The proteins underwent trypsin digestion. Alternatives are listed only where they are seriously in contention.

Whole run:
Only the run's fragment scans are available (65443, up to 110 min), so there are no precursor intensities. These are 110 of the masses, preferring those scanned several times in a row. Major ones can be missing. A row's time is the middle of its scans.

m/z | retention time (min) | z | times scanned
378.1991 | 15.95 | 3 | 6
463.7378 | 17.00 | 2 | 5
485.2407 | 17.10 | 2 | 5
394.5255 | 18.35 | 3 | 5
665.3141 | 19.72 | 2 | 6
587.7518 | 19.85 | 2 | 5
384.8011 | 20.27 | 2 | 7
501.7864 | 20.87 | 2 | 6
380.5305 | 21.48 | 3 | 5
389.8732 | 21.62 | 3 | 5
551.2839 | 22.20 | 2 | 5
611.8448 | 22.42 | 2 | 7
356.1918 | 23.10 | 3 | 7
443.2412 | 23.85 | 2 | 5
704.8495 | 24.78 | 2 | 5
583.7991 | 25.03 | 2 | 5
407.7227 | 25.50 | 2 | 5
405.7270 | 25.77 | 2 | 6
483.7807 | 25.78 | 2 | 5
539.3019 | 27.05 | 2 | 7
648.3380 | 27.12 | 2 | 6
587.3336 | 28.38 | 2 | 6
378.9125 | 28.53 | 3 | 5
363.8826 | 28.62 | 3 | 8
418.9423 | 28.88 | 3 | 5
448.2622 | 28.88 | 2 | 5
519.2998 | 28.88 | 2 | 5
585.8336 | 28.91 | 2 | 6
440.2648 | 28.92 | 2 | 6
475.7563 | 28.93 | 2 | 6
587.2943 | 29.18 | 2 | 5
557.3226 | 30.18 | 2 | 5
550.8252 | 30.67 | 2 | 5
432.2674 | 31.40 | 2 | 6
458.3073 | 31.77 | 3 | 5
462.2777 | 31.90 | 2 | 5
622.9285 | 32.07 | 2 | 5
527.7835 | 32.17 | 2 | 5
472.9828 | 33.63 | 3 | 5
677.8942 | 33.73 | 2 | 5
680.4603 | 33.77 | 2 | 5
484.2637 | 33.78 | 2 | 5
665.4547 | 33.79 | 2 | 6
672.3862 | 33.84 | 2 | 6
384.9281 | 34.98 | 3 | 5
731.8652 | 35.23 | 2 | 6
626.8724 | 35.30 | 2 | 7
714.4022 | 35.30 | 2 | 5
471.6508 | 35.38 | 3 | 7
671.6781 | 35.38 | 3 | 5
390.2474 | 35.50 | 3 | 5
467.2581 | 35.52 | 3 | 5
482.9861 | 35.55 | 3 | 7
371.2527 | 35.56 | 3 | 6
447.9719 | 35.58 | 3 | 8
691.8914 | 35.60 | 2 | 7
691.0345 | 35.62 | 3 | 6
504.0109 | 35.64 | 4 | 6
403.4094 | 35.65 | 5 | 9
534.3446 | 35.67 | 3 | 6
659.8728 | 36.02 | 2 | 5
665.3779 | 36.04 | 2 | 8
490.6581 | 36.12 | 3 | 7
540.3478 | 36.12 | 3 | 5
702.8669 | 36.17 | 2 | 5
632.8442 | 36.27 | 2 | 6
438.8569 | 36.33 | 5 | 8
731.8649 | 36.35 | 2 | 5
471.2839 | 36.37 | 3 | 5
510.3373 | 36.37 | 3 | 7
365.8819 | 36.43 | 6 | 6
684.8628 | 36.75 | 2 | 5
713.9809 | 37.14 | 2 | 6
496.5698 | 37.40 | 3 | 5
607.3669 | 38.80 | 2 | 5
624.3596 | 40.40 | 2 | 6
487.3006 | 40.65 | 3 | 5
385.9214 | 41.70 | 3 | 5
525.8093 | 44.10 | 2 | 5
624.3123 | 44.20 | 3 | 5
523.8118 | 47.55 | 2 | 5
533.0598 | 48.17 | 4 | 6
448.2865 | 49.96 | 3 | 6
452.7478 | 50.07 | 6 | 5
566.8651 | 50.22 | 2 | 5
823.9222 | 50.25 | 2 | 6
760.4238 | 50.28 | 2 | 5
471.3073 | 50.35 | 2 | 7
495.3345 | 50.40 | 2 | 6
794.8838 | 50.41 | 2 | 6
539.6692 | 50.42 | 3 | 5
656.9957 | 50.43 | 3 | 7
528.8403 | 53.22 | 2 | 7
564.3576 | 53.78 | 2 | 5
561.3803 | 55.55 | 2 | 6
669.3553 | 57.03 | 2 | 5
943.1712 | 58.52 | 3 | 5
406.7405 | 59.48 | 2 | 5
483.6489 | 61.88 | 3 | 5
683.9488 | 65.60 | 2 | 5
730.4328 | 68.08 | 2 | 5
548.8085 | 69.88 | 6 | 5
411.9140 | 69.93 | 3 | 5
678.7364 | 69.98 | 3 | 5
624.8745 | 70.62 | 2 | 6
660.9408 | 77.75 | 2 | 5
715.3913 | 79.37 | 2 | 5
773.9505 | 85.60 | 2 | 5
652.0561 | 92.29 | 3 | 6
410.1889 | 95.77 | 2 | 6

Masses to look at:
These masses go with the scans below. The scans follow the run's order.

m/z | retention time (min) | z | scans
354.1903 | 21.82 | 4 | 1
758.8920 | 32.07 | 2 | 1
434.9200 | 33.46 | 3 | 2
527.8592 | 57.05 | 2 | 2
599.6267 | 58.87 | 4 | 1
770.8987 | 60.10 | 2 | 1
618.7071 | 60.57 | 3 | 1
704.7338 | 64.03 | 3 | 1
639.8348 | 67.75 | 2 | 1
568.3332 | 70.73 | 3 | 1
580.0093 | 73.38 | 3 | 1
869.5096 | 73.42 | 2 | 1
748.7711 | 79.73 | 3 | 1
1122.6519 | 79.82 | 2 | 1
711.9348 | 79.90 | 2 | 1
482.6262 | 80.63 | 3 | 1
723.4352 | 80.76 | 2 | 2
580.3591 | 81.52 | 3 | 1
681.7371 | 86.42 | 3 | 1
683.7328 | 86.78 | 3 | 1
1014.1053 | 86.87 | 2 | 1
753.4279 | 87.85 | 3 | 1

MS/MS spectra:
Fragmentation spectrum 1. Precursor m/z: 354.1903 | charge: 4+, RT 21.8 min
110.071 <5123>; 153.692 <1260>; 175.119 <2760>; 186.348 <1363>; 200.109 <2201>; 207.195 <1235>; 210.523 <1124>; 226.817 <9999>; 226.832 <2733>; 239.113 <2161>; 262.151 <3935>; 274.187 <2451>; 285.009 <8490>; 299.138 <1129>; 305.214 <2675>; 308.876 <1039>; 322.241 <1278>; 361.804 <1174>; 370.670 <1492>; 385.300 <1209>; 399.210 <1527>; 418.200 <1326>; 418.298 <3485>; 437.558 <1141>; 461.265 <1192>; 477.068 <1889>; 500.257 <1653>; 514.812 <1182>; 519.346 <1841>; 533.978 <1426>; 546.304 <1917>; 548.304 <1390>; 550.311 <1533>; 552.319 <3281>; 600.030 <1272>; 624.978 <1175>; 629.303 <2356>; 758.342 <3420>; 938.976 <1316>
Peaks accounted for: 175.119 y1; 262.151 y2; 399.210 y3; 200.109 y3++; 500.257 y4; 629.303 y5; 758.342 y6; 299.138 y7+++; 418.298 b1; 519.346 b2; 370.670 y6-H2O++; 110.071 immonium H; 305.214 whole tag
Suggested sequence: [TMTpro]-ITHEETHSR (0.99)

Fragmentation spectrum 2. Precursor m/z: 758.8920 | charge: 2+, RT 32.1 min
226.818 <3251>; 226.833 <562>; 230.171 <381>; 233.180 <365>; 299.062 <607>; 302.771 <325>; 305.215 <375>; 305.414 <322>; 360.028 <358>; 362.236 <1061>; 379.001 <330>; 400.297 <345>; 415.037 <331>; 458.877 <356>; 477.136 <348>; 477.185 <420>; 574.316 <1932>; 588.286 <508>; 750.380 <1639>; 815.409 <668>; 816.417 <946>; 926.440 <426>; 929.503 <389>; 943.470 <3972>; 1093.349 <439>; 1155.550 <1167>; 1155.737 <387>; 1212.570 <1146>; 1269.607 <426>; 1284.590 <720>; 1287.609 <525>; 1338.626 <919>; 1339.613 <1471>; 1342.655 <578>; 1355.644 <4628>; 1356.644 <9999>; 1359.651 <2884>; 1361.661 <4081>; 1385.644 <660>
Peaks accounted for: 588.286 y6; 815.409 y8; 943.470 y9; 1155.550 y11; 362.236 b1; 574.316 b3; 816.417 b5; 929.503 b6; 1342.655 b11; 926.440 y9-NH3; 750.380 precursor-NH3++; 305.215 whole tag
Suggested sequence: [TMTpro]-GPDQNLANGGNR (0.99)

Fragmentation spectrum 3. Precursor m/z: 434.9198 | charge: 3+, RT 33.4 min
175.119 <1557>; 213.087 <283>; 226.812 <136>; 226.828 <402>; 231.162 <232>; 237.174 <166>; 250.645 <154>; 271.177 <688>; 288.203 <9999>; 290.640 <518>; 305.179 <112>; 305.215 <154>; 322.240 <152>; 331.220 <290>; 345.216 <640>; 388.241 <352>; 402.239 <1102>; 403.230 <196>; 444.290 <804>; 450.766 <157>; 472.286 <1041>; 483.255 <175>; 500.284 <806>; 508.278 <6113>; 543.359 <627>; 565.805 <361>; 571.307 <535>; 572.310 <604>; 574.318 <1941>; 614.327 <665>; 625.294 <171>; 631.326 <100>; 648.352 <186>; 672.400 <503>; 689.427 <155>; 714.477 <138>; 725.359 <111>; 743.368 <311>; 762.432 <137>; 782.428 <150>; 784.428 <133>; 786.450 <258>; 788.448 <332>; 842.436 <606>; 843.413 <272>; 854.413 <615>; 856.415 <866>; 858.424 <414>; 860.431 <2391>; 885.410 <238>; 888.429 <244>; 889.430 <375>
Peaks accounted for: 175.119 y1; 288.203 y2; 403.230 y3; 500.284 y4; 250.645 y4++; 614.327 y5; 743.368 y6; 842.436 y7; 231.162 b1++; 689.427 b3; 345.216 b3++; 402.239 b4++; 450.766 b5++; 508.278 b6++; 271.177 y2-NH3; 483.255 y4-NH3; 725.359 y6-H2O; 543.359 b2-NH3; 672.400 b3-NH3; 786.450 b4-NH3; 213.087 internal PD; 305.215 whole tag
Suggested sequence: [TMTpro]-RVENPDLR (0.99)

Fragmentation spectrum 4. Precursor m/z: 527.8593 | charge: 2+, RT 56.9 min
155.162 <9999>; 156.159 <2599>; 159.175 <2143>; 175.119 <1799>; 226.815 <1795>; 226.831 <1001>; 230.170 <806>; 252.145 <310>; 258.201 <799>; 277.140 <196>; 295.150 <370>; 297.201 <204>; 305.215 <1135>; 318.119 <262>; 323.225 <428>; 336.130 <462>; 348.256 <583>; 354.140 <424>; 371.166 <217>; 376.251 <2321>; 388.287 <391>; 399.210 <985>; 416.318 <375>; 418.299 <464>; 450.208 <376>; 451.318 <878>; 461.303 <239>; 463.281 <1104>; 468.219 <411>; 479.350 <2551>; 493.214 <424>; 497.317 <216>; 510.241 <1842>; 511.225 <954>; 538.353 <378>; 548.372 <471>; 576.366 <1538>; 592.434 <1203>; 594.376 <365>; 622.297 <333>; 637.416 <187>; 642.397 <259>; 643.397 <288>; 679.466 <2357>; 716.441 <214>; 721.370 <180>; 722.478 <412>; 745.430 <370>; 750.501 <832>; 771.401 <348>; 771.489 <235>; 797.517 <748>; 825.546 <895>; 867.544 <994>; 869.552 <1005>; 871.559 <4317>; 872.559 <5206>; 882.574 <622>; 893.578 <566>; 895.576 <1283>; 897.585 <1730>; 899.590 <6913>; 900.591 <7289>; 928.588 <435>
Peaks accounted for: no assignments
Suggested sequence: not identified

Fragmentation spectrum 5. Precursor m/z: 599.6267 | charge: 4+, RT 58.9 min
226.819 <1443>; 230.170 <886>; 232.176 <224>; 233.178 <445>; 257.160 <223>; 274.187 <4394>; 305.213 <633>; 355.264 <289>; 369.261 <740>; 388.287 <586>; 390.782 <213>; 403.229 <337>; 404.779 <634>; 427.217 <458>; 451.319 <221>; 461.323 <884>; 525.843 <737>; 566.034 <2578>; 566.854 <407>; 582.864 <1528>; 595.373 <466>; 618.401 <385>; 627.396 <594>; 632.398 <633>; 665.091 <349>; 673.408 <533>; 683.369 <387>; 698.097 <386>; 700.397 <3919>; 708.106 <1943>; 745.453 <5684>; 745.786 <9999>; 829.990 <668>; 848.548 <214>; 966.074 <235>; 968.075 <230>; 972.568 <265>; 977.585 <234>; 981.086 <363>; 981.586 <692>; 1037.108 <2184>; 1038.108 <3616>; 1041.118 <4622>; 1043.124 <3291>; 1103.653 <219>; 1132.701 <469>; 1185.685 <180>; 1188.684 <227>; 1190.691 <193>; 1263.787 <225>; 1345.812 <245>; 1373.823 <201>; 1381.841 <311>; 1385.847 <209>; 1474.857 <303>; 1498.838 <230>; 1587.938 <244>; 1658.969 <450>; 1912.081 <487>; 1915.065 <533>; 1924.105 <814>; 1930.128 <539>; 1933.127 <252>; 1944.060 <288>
Peaks accounted for: 274.187 y2; 403.229 y3; 700.397 y6; 1132.701 y7; 566.854 y7++; 1345.812 y9; 673.408 y9++; 1474.857 y10; 1587.938 y11; 1658.969 y12; 829.990 y12++; 369.261 b1++; 404.779 b2++; 461.323 b3++; 525.843 b4++; 582.864 b5++; 1263.787 b6; 632.398 b6++; 848.548 b7++; 566.034 b7+++; 627.396 b9+++; 665.091 b10+++; 708.106 b11+++; 257.160 y2-NH3; 683.369 y6-NH3; 595.373 precursor-NH3++++; 427.217 internal PSIE; 305.213 whole tag
Suggested sequence: [TMTpro]-K[TMTpro]ALENVK[TMTpro]PSIEVR (0.99)

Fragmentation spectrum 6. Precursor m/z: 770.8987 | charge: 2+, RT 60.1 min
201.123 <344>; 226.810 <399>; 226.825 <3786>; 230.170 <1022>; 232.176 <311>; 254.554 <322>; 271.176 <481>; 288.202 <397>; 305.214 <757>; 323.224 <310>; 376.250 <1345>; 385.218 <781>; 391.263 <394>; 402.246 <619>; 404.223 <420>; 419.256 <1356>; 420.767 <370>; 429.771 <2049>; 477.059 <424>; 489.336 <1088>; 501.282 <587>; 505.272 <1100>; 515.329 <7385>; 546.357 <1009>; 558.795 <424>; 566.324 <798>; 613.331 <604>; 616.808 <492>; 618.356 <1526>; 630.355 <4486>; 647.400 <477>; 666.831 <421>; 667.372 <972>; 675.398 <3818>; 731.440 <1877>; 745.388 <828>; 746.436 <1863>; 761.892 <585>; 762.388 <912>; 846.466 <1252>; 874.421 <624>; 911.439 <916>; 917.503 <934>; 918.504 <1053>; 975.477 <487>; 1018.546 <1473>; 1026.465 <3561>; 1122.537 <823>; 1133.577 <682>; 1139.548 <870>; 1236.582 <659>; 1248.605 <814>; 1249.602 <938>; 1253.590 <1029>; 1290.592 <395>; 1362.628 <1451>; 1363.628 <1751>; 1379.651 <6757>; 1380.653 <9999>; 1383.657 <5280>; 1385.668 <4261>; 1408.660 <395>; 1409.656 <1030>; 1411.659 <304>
Peaks accounted for: 288.202 y2; 402.246 y3; 515.329 y4; 630.355 y5; 745.388 y6; 874.421 y7; 975.477 y8; 1122.537 y9; 419.256 b1; 566.324 b2; 667.372 b3; 911.439 b5; 1026.465 b6; 1139.548 b7; 1253.590 b8; 271.176 y2-NH3; 385.218 y3-NH3; 613.331 y5-NH3; 391.263 a1; 761.892 precursor-H2O++; 762.388 precursor-NH3++; 305.214 whole tag
Suggested sequence: [TMTpro]-NFTEDDINLR (0.99)

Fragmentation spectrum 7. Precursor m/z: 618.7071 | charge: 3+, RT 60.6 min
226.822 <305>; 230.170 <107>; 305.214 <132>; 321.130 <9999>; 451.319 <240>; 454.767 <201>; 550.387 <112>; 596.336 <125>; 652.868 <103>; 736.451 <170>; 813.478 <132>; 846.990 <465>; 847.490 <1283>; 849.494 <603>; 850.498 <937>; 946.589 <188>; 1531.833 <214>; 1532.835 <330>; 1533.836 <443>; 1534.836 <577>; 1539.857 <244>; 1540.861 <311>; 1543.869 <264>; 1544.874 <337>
Peaks accounted for: 451.319 y1; 550.387 y2; 736.451 y4; 946.589 y6; 596.336 b3; 454.767 b6++; 652.868 b10++; 305.214 whole tag
Suggested sequence: [TMTpro]-FGSVGRPIGEVK[TMTpro] (0.90)

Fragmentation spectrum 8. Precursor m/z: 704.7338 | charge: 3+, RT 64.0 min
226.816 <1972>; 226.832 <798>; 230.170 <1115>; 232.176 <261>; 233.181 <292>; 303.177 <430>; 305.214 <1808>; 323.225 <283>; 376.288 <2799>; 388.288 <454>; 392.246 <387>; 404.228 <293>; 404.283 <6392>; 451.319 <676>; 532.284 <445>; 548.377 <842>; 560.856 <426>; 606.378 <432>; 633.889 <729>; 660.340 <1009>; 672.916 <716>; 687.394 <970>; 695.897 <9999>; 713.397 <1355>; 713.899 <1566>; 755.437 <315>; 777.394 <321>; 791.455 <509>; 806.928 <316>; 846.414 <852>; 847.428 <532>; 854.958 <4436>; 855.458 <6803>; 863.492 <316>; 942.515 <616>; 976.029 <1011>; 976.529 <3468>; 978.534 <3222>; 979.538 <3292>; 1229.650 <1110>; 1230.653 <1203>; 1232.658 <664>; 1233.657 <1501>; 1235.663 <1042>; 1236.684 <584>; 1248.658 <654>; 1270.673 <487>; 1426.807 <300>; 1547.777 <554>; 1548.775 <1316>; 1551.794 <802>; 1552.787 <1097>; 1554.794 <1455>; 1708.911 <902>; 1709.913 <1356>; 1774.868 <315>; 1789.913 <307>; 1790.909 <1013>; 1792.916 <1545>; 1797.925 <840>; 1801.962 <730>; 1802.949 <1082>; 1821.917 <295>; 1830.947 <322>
Peaks accounted for: 303.177 y2; 404.228 y3; 532.284 y4; 660.340 y6; 846.414 y7; 713.397 y9++; 1708.911 y12; 854.958 y12++; 404.283 b1; 687.394 b4; 633.889 b6++; 755.437 b8++; 376.288 a1; 863.492 internal PADK[TMTpro]F; 305.214 whole tag; 713.899 y9++ M+1; 855.458 y12++ M+1; 1709.913 y12 M+1
Suggested sequence: [TMTpro]-VPADK[TMTpro]FWGAQTQR (0.99)

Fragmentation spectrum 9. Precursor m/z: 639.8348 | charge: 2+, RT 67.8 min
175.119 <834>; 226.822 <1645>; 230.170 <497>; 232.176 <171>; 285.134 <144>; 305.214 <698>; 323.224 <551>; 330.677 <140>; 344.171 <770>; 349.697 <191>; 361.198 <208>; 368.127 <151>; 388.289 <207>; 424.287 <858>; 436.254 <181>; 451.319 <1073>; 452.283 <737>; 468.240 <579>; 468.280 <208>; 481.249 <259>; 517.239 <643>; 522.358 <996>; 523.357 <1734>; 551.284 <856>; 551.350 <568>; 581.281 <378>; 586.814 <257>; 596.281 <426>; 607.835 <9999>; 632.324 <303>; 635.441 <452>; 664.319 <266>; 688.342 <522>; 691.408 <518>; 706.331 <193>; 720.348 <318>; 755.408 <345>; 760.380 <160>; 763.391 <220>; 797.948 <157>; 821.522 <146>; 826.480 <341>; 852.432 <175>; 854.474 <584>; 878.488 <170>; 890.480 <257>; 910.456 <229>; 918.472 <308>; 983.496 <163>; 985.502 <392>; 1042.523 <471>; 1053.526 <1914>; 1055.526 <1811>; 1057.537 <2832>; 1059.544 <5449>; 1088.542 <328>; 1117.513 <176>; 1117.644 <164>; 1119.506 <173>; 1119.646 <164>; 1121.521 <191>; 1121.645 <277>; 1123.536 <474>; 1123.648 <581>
Peaks accounted for: 175.119 y1; 361.198 y2; 581.281 y4; 452.283 b1; 551.350 b2; 755.408 b4; 918.472 b5; 344.171 y2-NH3; 664.319 y5-CH4SO; 763.391 y6-CH4SO; 691.408 b4-CH4SO; 854.474 b5-CH4SO; 424.287 a1; 523.357 a2; 890.480 a5; 607.835 precursor-CH4SO++; 305.214 whole tag
Suggested sequence: [TMTpro]-FVM[Oxidation]GYWR (0.90)

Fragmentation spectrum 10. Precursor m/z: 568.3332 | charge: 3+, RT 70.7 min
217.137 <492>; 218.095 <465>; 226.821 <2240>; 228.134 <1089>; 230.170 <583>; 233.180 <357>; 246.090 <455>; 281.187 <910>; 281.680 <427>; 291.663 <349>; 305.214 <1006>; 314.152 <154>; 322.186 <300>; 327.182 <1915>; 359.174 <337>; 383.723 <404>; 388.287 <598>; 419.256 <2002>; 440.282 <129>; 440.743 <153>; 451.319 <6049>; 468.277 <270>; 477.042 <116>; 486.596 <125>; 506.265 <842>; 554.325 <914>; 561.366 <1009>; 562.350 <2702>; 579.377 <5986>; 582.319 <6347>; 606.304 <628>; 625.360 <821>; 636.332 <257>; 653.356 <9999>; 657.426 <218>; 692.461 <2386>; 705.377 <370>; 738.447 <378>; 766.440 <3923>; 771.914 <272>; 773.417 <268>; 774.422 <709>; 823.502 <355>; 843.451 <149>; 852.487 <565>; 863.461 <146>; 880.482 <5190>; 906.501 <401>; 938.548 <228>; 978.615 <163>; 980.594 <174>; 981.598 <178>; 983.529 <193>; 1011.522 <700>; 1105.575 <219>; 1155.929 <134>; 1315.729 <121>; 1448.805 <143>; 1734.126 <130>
Peaks accounted for: 451.319 y1; 579.377 y2; 692.461 y3; 823.502 y4; 419.256 b1; 582.319 b2; 653.356 b3; 766.440 b4; 880.482 b5; 1011.522 b6; 561.366 y2-H2O; 562.350 y2-NH3; 281.680 y2-NH3++; 636.332 b3-NH3; 863.461 b5-NH3; 554.325 a2; 625.360 a3; 738.447 a4; 852.487 a5; 983.529 a6; 218.095 internal NM-CO; 228.134 internal IN; 246.090 internal NM; 359.174 internal INM; 305.214 whole tag
Suggested sequence: [TMTpro]-NYAINMLQK[TMTpro] (0.99)

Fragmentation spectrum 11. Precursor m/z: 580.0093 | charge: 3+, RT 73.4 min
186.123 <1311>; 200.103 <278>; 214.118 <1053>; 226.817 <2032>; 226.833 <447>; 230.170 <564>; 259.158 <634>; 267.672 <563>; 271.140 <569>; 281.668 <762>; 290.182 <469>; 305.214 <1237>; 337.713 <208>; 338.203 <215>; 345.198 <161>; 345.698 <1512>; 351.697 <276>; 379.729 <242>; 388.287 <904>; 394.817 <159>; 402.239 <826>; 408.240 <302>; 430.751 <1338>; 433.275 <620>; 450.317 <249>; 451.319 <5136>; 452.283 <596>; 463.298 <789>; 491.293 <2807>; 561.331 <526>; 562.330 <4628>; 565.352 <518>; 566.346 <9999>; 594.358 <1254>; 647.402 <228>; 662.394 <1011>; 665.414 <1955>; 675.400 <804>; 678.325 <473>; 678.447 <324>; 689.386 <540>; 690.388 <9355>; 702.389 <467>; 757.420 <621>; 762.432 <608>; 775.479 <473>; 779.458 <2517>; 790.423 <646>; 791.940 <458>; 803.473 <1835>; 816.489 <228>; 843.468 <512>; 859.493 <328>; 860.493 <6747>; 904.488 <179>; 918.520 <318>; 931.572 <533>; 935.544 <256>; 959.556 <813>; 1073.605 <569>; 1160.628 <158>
Peaks accounted for: 451.319 y1; 566.346 y2; 665.414 y3; 779.458 y4; 935.544 y6; 491.293 b1; 562.330 b2; 690.388 b3; 803.473 b4; 860.493 b5; 959.556 b6; 1073.605 b7; 647.402 y3-H2O; 762.432 y4-NH3; 918.520 y6-NH3; 843.468 b5-NH3; 463.298 a1; 662.394 a3; 775.479 a4; 931.572 a6; 186.123 internal VN-CO; 200.103 internal AQ; 214.118 internal VN; 271.140 internal GVN; 305.214 whole tag
Suggested sequence: [TMTpro]-WAQLGVNVDK[TMTpro] (0.99)

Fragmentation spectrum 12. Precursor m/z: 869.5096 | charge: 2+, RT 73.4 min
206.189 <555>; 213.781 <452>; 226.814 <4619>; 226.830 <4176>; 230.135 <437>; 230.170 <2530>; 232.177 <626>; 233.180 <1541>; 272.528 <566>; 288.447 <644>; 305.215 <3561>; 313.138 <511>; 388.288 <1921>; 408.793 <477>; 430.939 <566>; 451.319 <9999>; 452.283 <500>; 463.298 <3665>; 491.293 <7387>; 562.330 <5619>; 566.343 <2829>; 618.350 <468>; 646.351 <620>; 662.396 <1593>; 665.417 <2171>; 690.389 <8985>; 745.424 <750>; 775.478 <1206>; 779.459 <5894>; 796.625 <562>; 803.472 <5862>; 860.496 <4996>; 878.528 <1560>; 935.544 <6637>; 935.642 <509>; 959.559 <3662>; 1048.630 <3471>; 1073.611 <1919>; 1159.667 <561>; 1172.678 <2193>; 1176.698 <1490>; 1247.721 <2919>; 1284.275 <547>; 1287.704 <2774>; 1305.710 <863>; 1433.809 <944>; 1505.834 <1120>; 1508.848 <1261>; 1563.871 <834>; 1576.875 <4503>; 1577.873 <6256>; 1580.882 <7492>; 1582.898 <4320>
Same neutral mass as scan 11, in a different charge state and at about the same time. Shared peaks include scan 11's b5, b6, b7, y1, y2, y3, y4 and y6.
Peaks accounted for: 451.319 y1; 566.343 y2; 665.417 y3; 779.459 y4; 878.528 y5; 935.544 y6; 1048.630 y7; 1176.698 y8; 1247.721 y9; 491.293 b1; 562.330 b2; 690.389 b3; 803.472 b4; 860.496 b5; 959.559 b6; 1073.611 b7; 1172.678 b8; 1287.704 b9; 1159.667 y8-NH3; 463.298 a1; 662.396 a3; 775.478 a4; 305.215 whole tag
Suggested sequence: [TMTpro]-WAQLGVNVDK[TMTpro] (0.99)

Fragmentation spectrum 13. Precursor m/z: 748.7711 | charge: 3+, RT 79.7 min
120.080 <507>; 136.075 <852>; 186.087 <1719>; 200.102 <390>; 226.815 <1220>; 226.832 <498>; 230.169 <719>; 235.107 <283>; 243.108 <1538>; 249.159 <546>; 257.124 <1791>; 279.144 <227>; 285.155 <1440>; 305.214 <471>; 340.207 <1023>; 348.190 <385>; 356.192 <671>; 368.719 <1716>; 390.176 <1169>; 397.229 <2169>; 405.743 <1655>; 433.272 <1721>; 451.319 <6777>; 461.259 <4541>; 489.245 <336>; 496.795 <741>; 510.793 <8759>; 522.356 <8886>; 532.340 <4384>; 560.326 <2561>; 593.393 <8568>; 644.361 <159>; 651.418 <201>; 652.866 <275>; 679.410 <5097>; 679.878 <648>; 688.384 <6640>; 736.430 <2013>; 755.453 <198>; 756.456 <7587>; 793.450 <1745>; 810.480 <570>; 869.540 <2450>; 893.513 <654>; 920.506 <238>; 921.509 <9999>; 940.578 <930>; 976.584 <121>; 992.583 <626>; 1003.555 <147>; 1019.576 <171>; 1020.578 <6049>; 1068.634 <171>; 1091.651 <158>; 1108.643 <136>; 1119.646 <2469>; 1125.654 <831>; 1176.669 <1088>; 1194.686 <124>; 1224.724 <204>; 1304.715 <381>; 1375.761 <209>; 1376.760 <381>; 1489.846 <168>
Peaks accounted for: 451.319 y1; 522.356 y2; 593.393 y3; 756.456 y4; 869.540 y5; 940.578 y6; 1068.634 y7; 1125.654 y8; 1224.724 y9; 433.272 b1; 532.340 b2; 679.410 b3; 736.430 b4; 793.450 b5; 921.509 b6; 1020.578 b7; 1119.646 b8; 1176.669 b9; 1304.715 b10; 1375.761 b11; 1003.555 b7-NH3; 651.418 a3; 893.513 a6; 992.583 a7; 1091.651 a8; 186.087 internal GQ; 200.102 internal QA; 235.107 internal YA; 243.108 internal GGQ; 257.124 internal GQA; 285.155 internal GQV; 348.190 internal ALY; 356.192 internal VGQA; 390.176 internal FGGQ; 120.080 immonium F; 136.075 immonium Y; 305.214 whole tag
Suggested sequence: [TMTpro]-QVFGGQVVGQALYAAK[TMTpro] (0.99)

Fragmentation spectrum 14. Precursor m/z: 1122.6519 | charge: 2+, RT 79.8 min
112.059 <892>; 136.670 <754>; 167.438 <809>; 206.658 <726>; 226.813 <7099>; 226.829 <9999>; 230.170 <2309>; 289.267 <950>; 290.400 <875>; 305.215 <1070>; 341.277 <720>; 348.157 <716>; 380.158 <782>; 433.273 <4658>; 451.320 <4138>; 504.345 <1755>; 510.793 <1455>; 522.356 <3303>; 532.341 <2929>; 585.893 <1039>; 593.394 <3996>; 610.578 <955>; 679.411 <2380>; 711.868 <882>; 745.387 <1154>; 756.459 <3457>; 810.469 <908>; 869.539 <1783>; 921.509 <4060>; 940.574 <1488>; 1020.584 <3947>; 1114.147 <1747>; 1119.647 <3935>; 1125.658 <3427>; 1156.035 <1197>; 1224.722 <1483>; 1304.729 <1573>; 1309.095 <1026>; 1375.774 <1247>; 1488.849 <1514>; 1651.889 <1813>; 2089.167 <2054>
The same neutral mass as scan 13, in a different charge state and at about the same time. The peaks in common include scan 13's y1, y2, y3, y4, y5, y6, y8 and y9.
Peaks accounted for: 451.320 y1; 522.356 y2; 593.394 y3; 756.459 y4; 869.539 y5; 940.574 y6; 1125.658 y8; 1224.722 y9; 433.273 b1; 532.341 b2; 679.411 b3; 921.509 b6; 1020.584 b7; 1119.647 b8; 1304.729 b10; 1375.774 b11; 1488.849 b12; 504.345 a2; 1114.147 precursor-NH3++; 305.215 whole tag
Suggested sequence: [TMTpro]-QVFGGQVVGQALYAAK[TMTpro] (0.99)

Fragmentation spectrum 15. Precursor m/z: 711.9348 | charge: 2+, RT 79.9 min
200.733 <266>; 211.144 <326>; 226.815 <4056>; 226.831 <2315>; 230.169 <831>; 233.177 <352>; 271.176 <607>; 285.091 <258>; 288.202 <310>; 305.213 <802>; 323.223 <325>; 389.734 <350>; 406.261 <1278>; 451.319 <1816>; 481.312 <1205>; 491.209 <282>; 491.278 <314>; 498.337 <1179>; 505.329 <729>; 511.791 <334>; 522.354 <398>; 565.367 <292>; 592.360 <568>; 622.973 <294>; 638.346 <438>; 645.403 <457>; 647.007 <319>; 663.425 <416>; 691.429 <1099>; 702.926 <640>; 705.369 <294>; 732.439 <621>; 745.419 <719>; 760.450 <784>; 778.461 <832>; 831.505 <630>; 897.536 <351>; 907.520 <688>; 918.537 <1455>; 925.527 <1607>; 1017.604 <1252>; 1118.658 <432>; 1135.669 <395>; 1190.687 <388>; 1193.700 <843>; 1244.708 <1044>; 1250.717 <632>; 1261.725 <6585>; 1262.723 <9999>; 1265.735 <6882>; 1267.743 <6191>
Peaks accounted for: 288.202 y2; 498.337 y4; 645.403 y5; 732.439 y6; 831.505 y7; 918.537 y8; 1017.604 y9; 406.261 b1; 505.329 b2; 592.360 b3; 691.429 b4; 778.461 b5; 925.527 b6; 1135.669 b8; 271.176 y2-NH3; 481.312 y4-NH3; 760.450 b5-H2O; 907.520 b6-H2O; 897.536 a6; 702.926 precursor-H2O++; 305.213 whole tag
Suggested sequence: [TMTpro]-TVSVSFPIIR (0.99)

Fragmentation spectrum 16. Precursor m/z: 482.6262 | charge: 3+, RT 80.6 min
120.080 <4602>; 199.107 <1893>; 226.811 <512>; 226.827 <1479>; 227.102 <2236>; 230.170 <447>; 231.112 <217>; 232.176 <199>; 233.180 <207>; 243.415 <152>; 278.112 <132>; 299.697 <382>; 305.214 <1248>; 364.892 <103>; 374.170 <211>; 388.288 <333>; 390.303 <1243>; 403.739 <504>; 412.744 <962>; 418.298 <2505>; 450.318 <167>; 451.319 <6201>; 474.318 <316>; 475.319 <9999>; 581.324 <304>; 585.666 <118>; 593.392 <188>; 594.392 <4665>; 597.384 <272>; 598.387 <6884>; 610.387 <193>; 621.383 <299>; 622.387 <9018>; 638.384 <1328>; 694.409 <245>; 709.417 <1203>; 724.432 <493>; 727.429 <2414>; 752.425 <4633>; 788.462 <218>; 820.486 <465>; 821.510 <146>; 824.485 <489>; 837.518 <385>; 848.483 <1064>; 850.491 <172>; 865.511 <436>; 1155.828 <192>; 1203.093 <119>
Peaks accounted for: 451.319 y1; 598.387 y2; 299.697 y2++; 727.429 y3; 824.485 y4; 412.744 y4++; 418.298 b1; 475.319 b2; 622.387 b3; 848.483 b5; 709.417 y3-H2O; 403.739 y4-H2O++; 390.303 a1; 594.392 a3; 820.486 a5; 199.107 internal PE-CO; 227.102 internal PE; 374.170 internal FPE; 120.080 immonium F; 305.214 whole tag
Suggested sequence: [TMTpro]-IGFPEFK[TMTpro] (0.99)

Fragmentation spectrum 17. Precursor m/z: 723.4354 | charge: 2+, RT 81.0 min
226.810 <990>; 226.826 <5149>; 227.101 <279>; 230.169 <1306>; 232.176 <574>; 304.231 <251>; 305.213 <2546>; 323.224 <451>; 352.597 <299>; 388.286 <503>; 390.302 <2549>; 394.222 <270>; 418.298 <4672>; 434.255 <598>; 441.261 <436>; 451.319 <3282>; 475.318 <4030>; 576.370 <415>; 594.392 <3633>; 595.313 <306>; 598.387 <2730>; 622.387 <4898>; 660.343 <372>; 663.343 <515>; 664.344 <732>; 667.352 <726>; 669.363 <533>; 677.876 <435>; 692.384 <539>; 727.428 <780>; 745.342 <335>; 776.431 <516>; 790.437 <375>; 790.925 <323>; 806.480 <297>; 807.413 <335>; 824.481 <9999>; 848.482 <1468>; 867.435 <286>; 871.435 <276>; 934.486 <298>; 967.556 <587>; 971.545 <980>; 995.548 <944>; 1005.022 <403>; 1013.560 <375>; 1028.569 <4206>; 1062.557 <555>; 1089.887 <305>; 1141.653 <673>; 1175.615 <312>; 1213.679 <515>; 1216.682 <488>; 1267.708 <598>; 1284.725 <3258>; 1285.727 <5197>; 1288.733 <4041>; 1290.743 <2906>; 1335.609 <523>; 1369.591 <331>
Same neutral mass as scan 16, at another charge and at about the same time. The peaks in common include that scan's b1, b2, b3, b5, y1, y2, y3 and y4.
Peaks accounted for: 451.319 y1; 598.387 y2; 727.428 y3; 824.481 y4; 971.545 y5; 1028.569 y6; 418.298 b1; 475.318 b2; 622.387 b3; 848.482 b5; 995.548 b6; 390.302 a1; 594.392 a3; 967.556 a6; 227.101 internal PE; 305.213 whole tag
Suggested sequence: [TMTpro]-IGFPEFK[TMTpro] (0.99)

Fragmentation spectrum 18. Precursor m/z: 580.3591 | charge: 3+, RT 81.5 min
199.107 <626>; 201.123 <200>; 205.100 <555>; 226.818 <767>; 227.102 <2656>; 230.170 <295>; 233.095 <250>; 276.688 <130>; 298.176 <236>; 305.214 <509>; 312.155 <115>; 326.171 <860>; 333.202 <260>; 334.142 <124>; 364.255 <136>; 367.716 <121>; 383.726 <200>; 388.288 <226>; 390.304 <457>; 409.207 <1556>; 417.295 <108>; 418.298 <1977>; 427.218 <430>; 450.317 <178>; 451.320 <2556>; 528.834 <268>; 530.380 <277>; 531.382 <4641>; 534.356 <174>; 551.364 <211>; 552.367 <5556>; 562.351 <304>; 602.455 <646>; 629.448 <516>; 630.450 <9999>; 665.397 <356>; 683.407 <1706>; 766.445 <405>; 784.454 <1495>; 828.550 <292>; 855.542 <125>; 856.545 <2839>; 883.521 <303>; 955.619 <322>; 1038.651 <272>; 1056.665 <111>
Peaks accounted for: 451.320 y1; 552.367 y2; 276.688 y2++; 683.407 y3; 784.454 y4; 883.521 y5; 418.298 b1; 531.382 b2; 630.450 b3; 856.545 b5; 955.619 b6; 1056.665 b7; 534.356 y2-H2O; 665.397 y3-H2O; 333.202 y3-H2O++; 766.445 y4-H2O; 383.726 y4-H2O++; 1038.651 b7-H2O; 390.304 a1; 602.455 a3; 828.550 a5; 199.107 internal PE-CO; 201.123 internal VT; 205.100 internal TM-CO; 227.102 internal PE; 233.095 internal TM; 326.171 internal VPE; 334.142 internal TMT; 427.218 internal PEVT; 305.214 whole tag
Suggested sequence: [TMTpro]-ILVPEVTMTK[TMTpro] (0.99)

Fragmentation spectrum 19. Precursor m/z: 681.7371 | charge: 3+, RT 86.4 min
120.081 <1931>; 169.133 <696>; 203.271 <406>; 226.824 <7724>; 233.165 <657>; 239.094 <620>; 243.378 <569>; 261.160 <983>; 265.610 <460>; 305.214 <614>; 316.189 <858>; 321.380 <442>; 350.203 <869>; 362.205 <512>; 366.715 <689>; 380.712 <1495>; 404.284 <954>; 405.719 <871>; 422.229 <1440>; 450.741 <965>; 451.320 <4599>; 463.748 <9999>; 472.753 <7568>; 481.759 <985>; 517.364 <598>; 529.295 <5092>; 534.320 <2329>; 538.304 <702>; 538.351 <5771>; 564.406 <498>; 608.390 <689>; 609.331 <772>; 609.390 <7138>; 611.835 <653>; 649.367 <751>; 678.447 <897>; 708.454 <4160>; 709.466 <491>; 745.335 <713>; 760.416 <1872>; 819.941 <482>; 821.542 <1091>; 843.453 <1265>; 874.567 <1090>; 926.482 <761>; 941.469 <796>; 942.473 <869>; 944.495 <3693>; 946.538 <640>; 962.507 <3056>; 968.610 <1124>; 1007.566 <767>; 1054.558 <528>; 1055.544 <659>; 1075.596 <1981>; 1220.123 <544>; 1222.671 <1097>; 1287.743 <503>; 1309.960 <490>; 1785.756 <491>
Peaks accounted for: no assignments
Suggested sequence: not identified

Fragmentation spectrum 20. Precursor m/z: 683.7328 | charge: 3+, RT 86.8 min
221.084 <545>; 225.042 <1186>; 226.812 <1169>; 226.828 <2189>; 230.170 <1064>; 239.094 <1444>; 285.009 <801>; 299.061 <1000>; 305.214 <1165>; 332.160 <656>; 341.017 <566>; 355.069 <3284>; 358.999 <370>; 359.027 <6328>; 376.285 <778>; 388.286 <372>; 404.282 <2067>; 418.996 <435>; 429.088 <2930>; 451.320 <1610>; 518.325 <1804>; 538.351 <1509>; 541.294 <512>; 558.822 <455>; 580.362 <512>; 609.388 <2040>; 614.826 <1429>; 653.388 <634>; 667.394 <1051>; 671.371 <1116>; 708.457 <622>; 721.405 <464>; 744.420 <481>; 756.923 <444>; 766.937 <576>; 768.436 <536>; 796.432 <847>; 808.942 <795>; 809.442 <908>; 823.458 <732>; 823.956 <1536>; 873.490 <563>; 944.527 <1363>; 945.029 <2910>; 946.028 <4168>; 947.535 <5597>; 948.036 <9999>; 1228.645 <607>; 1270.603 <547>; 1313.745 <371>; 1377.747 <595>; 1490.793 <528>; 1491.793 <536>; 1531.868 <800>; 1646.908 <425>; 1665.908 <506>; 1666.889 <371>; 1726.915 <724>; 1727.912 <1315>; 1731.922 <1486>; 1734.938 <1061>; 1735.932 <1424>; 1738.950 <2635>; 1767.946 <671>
Peaks accounted for: no assignments
Suggested sequence: no confident match

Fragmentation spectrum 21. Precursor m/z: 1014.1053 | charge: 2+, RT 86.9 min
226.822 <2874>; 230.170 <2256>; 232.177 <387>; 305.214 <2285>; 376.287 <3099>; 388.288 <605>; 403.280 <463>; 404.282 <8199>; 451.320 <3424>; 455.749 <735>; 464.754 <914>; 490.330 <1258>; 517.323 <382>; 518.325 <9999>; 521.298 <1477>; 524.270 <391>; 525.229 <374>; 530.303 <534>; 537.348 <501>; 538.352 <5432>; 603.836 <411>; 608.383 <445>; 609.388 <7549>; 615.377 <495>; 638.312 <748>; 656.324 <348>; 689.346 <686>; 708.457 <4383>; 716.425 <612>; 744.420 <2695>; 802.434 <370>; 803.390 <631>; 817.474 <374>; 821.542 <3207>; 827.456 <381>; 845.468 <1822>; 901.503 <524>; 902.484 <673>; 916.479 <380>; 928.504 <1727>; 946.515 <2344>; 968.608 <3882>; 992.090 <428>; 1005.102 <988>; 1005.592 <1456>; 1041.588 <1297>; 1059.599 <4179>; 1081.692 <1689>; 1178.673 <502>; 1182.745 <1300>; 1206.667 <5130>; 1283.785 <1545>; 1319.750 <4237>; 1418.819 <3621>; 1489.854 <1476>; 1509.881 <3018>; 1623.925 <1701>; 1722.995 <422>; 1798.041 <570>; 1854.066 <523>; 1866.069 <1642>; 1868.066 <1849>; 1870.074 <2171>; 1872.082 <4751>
Peaks accounted for: 451.320 y1; 538.352 y2; 609.388 y3; 708.457 y4; 821.542 y5; 968.608 y6; 1081.692 y7; 1182.745 y8; 1283.785 y9; 1509.881 y11; 1623.925 y12; 404.282 b1; 518.325 b2; 615.377 b3; 744.420 b4; 845.468 b5; 946.515 b6; 1059.599 b7; 1206.667 b8; 1319.750 b9; 1418.819 b10; 1489.854 b11; 827.456 b5-H2O; 928.504 b6-H2O; 1041.588 b7-H2O; 376.287 a1; 490.330 a2; 716.425 a4; 817.474 a5; 1178.673 a8; 1005.102 precursor-H2O++; 1005.592 precursor-NH3++; 689.346 internal PETTLF; 305.214 whole tag
Suggested sequence: [TMTpro]-VNPETTLFLVASK[TMTpro] (0.99)

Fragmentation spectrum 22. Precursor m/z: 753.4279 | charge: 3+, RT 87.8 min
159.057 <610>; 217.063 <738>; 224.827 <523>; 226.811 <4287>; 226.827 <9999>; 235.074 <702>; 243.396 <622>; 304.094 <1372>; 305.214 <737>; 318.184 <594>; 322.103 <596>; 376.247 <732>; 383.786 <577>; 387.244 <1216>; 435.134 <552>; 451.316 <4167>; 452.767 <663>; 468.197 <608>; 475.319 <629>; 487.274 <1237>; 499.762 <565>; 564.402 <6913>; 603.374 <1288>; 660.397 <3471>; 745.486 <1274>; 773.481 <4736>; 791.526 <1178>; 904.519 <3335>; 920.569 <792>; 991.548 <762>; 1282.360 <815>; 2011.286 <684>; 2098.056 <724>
Peaks accounted for: 451.316 y1; 564.402 y2; 791.526 y4; 920.569 y5; 376.247 b1; 475.319 b2; 603.374 b4; 660.397 b5; 773.481 b6; 904.519 b7; 991.548 b8; 745.486 a6; 217.063 internal SM[Oxidation]-H2O; 235.074 internal SM[Oxidation]; 304.094 internal SM[Oxidation]S-H2O; 322.103 internal SM[Oxidation]S; 305.214 whole tag
Suggested sequence: [TMTpro]-AVGAGIMSM[Oxidation]SLENILK[TMTpro] (0.99)

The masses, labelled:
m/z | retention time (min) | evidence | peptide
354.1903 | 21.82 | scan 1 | [TMTpro]-ITHEETHSR
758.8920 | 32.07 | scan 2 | [TMTpro]-GPDQNLANGGNR
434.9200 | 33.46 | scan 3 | [TMTpro]-RVENPDLR
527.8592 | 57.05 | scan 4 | unknown
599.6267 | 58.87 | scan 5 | [TMTpro]-K[TMTpro]ALENVK[TMTpro]PSIEVR
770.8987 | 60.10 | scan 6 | [TMTpro]-NFTEDDINLR
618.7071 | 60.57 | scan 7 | [TMTpro]-FGSVGRPIGEVK[TMTpro]
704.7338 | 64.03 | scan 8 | [TMTpro]-VPADK[TMTpro]FWGAQTQR
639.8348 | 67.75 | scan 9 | [TMTpro]-FVM[Oxidation]GYWR
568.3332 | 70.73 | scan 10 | [TMTpro]-NYAINMLQK[TMTpro]
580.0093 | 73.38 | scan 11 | [TMTpro]-WAQLGVNVDK[TMTpro]
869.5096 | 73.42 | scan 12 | [TMTpro]-WAQLGVNVDK[TMTpro]
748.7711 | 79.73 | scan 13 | [TMTpro]-QVFGGQVVGQALYAAK[TMTpro]
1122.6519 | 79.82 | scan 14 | [TMTpro]-QVFGGQVVGQALYAAK[TMTpro]
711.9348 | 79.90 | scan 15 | [TMTpro]-TVSVSFPIIR
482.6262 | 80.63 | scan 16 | [TMTpro]-IGFPEFK[TMTpro]
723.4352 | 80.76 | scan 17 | [TMTpro]-IGFPEFK[TMTpro]
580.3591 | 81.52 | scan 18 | [TMTpro]-ILVPEVTMTK[TMTpro]
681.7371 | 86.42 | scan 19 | unknown
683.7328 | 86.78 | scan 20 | unknown
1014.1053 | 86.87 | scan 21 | [TMTpro]-VNPETTLFLVASK[TMTpro]
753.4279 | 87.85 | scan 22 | [TMTpro]-AVGAGIMSM[Oxidation]SLENILK[TMTpro]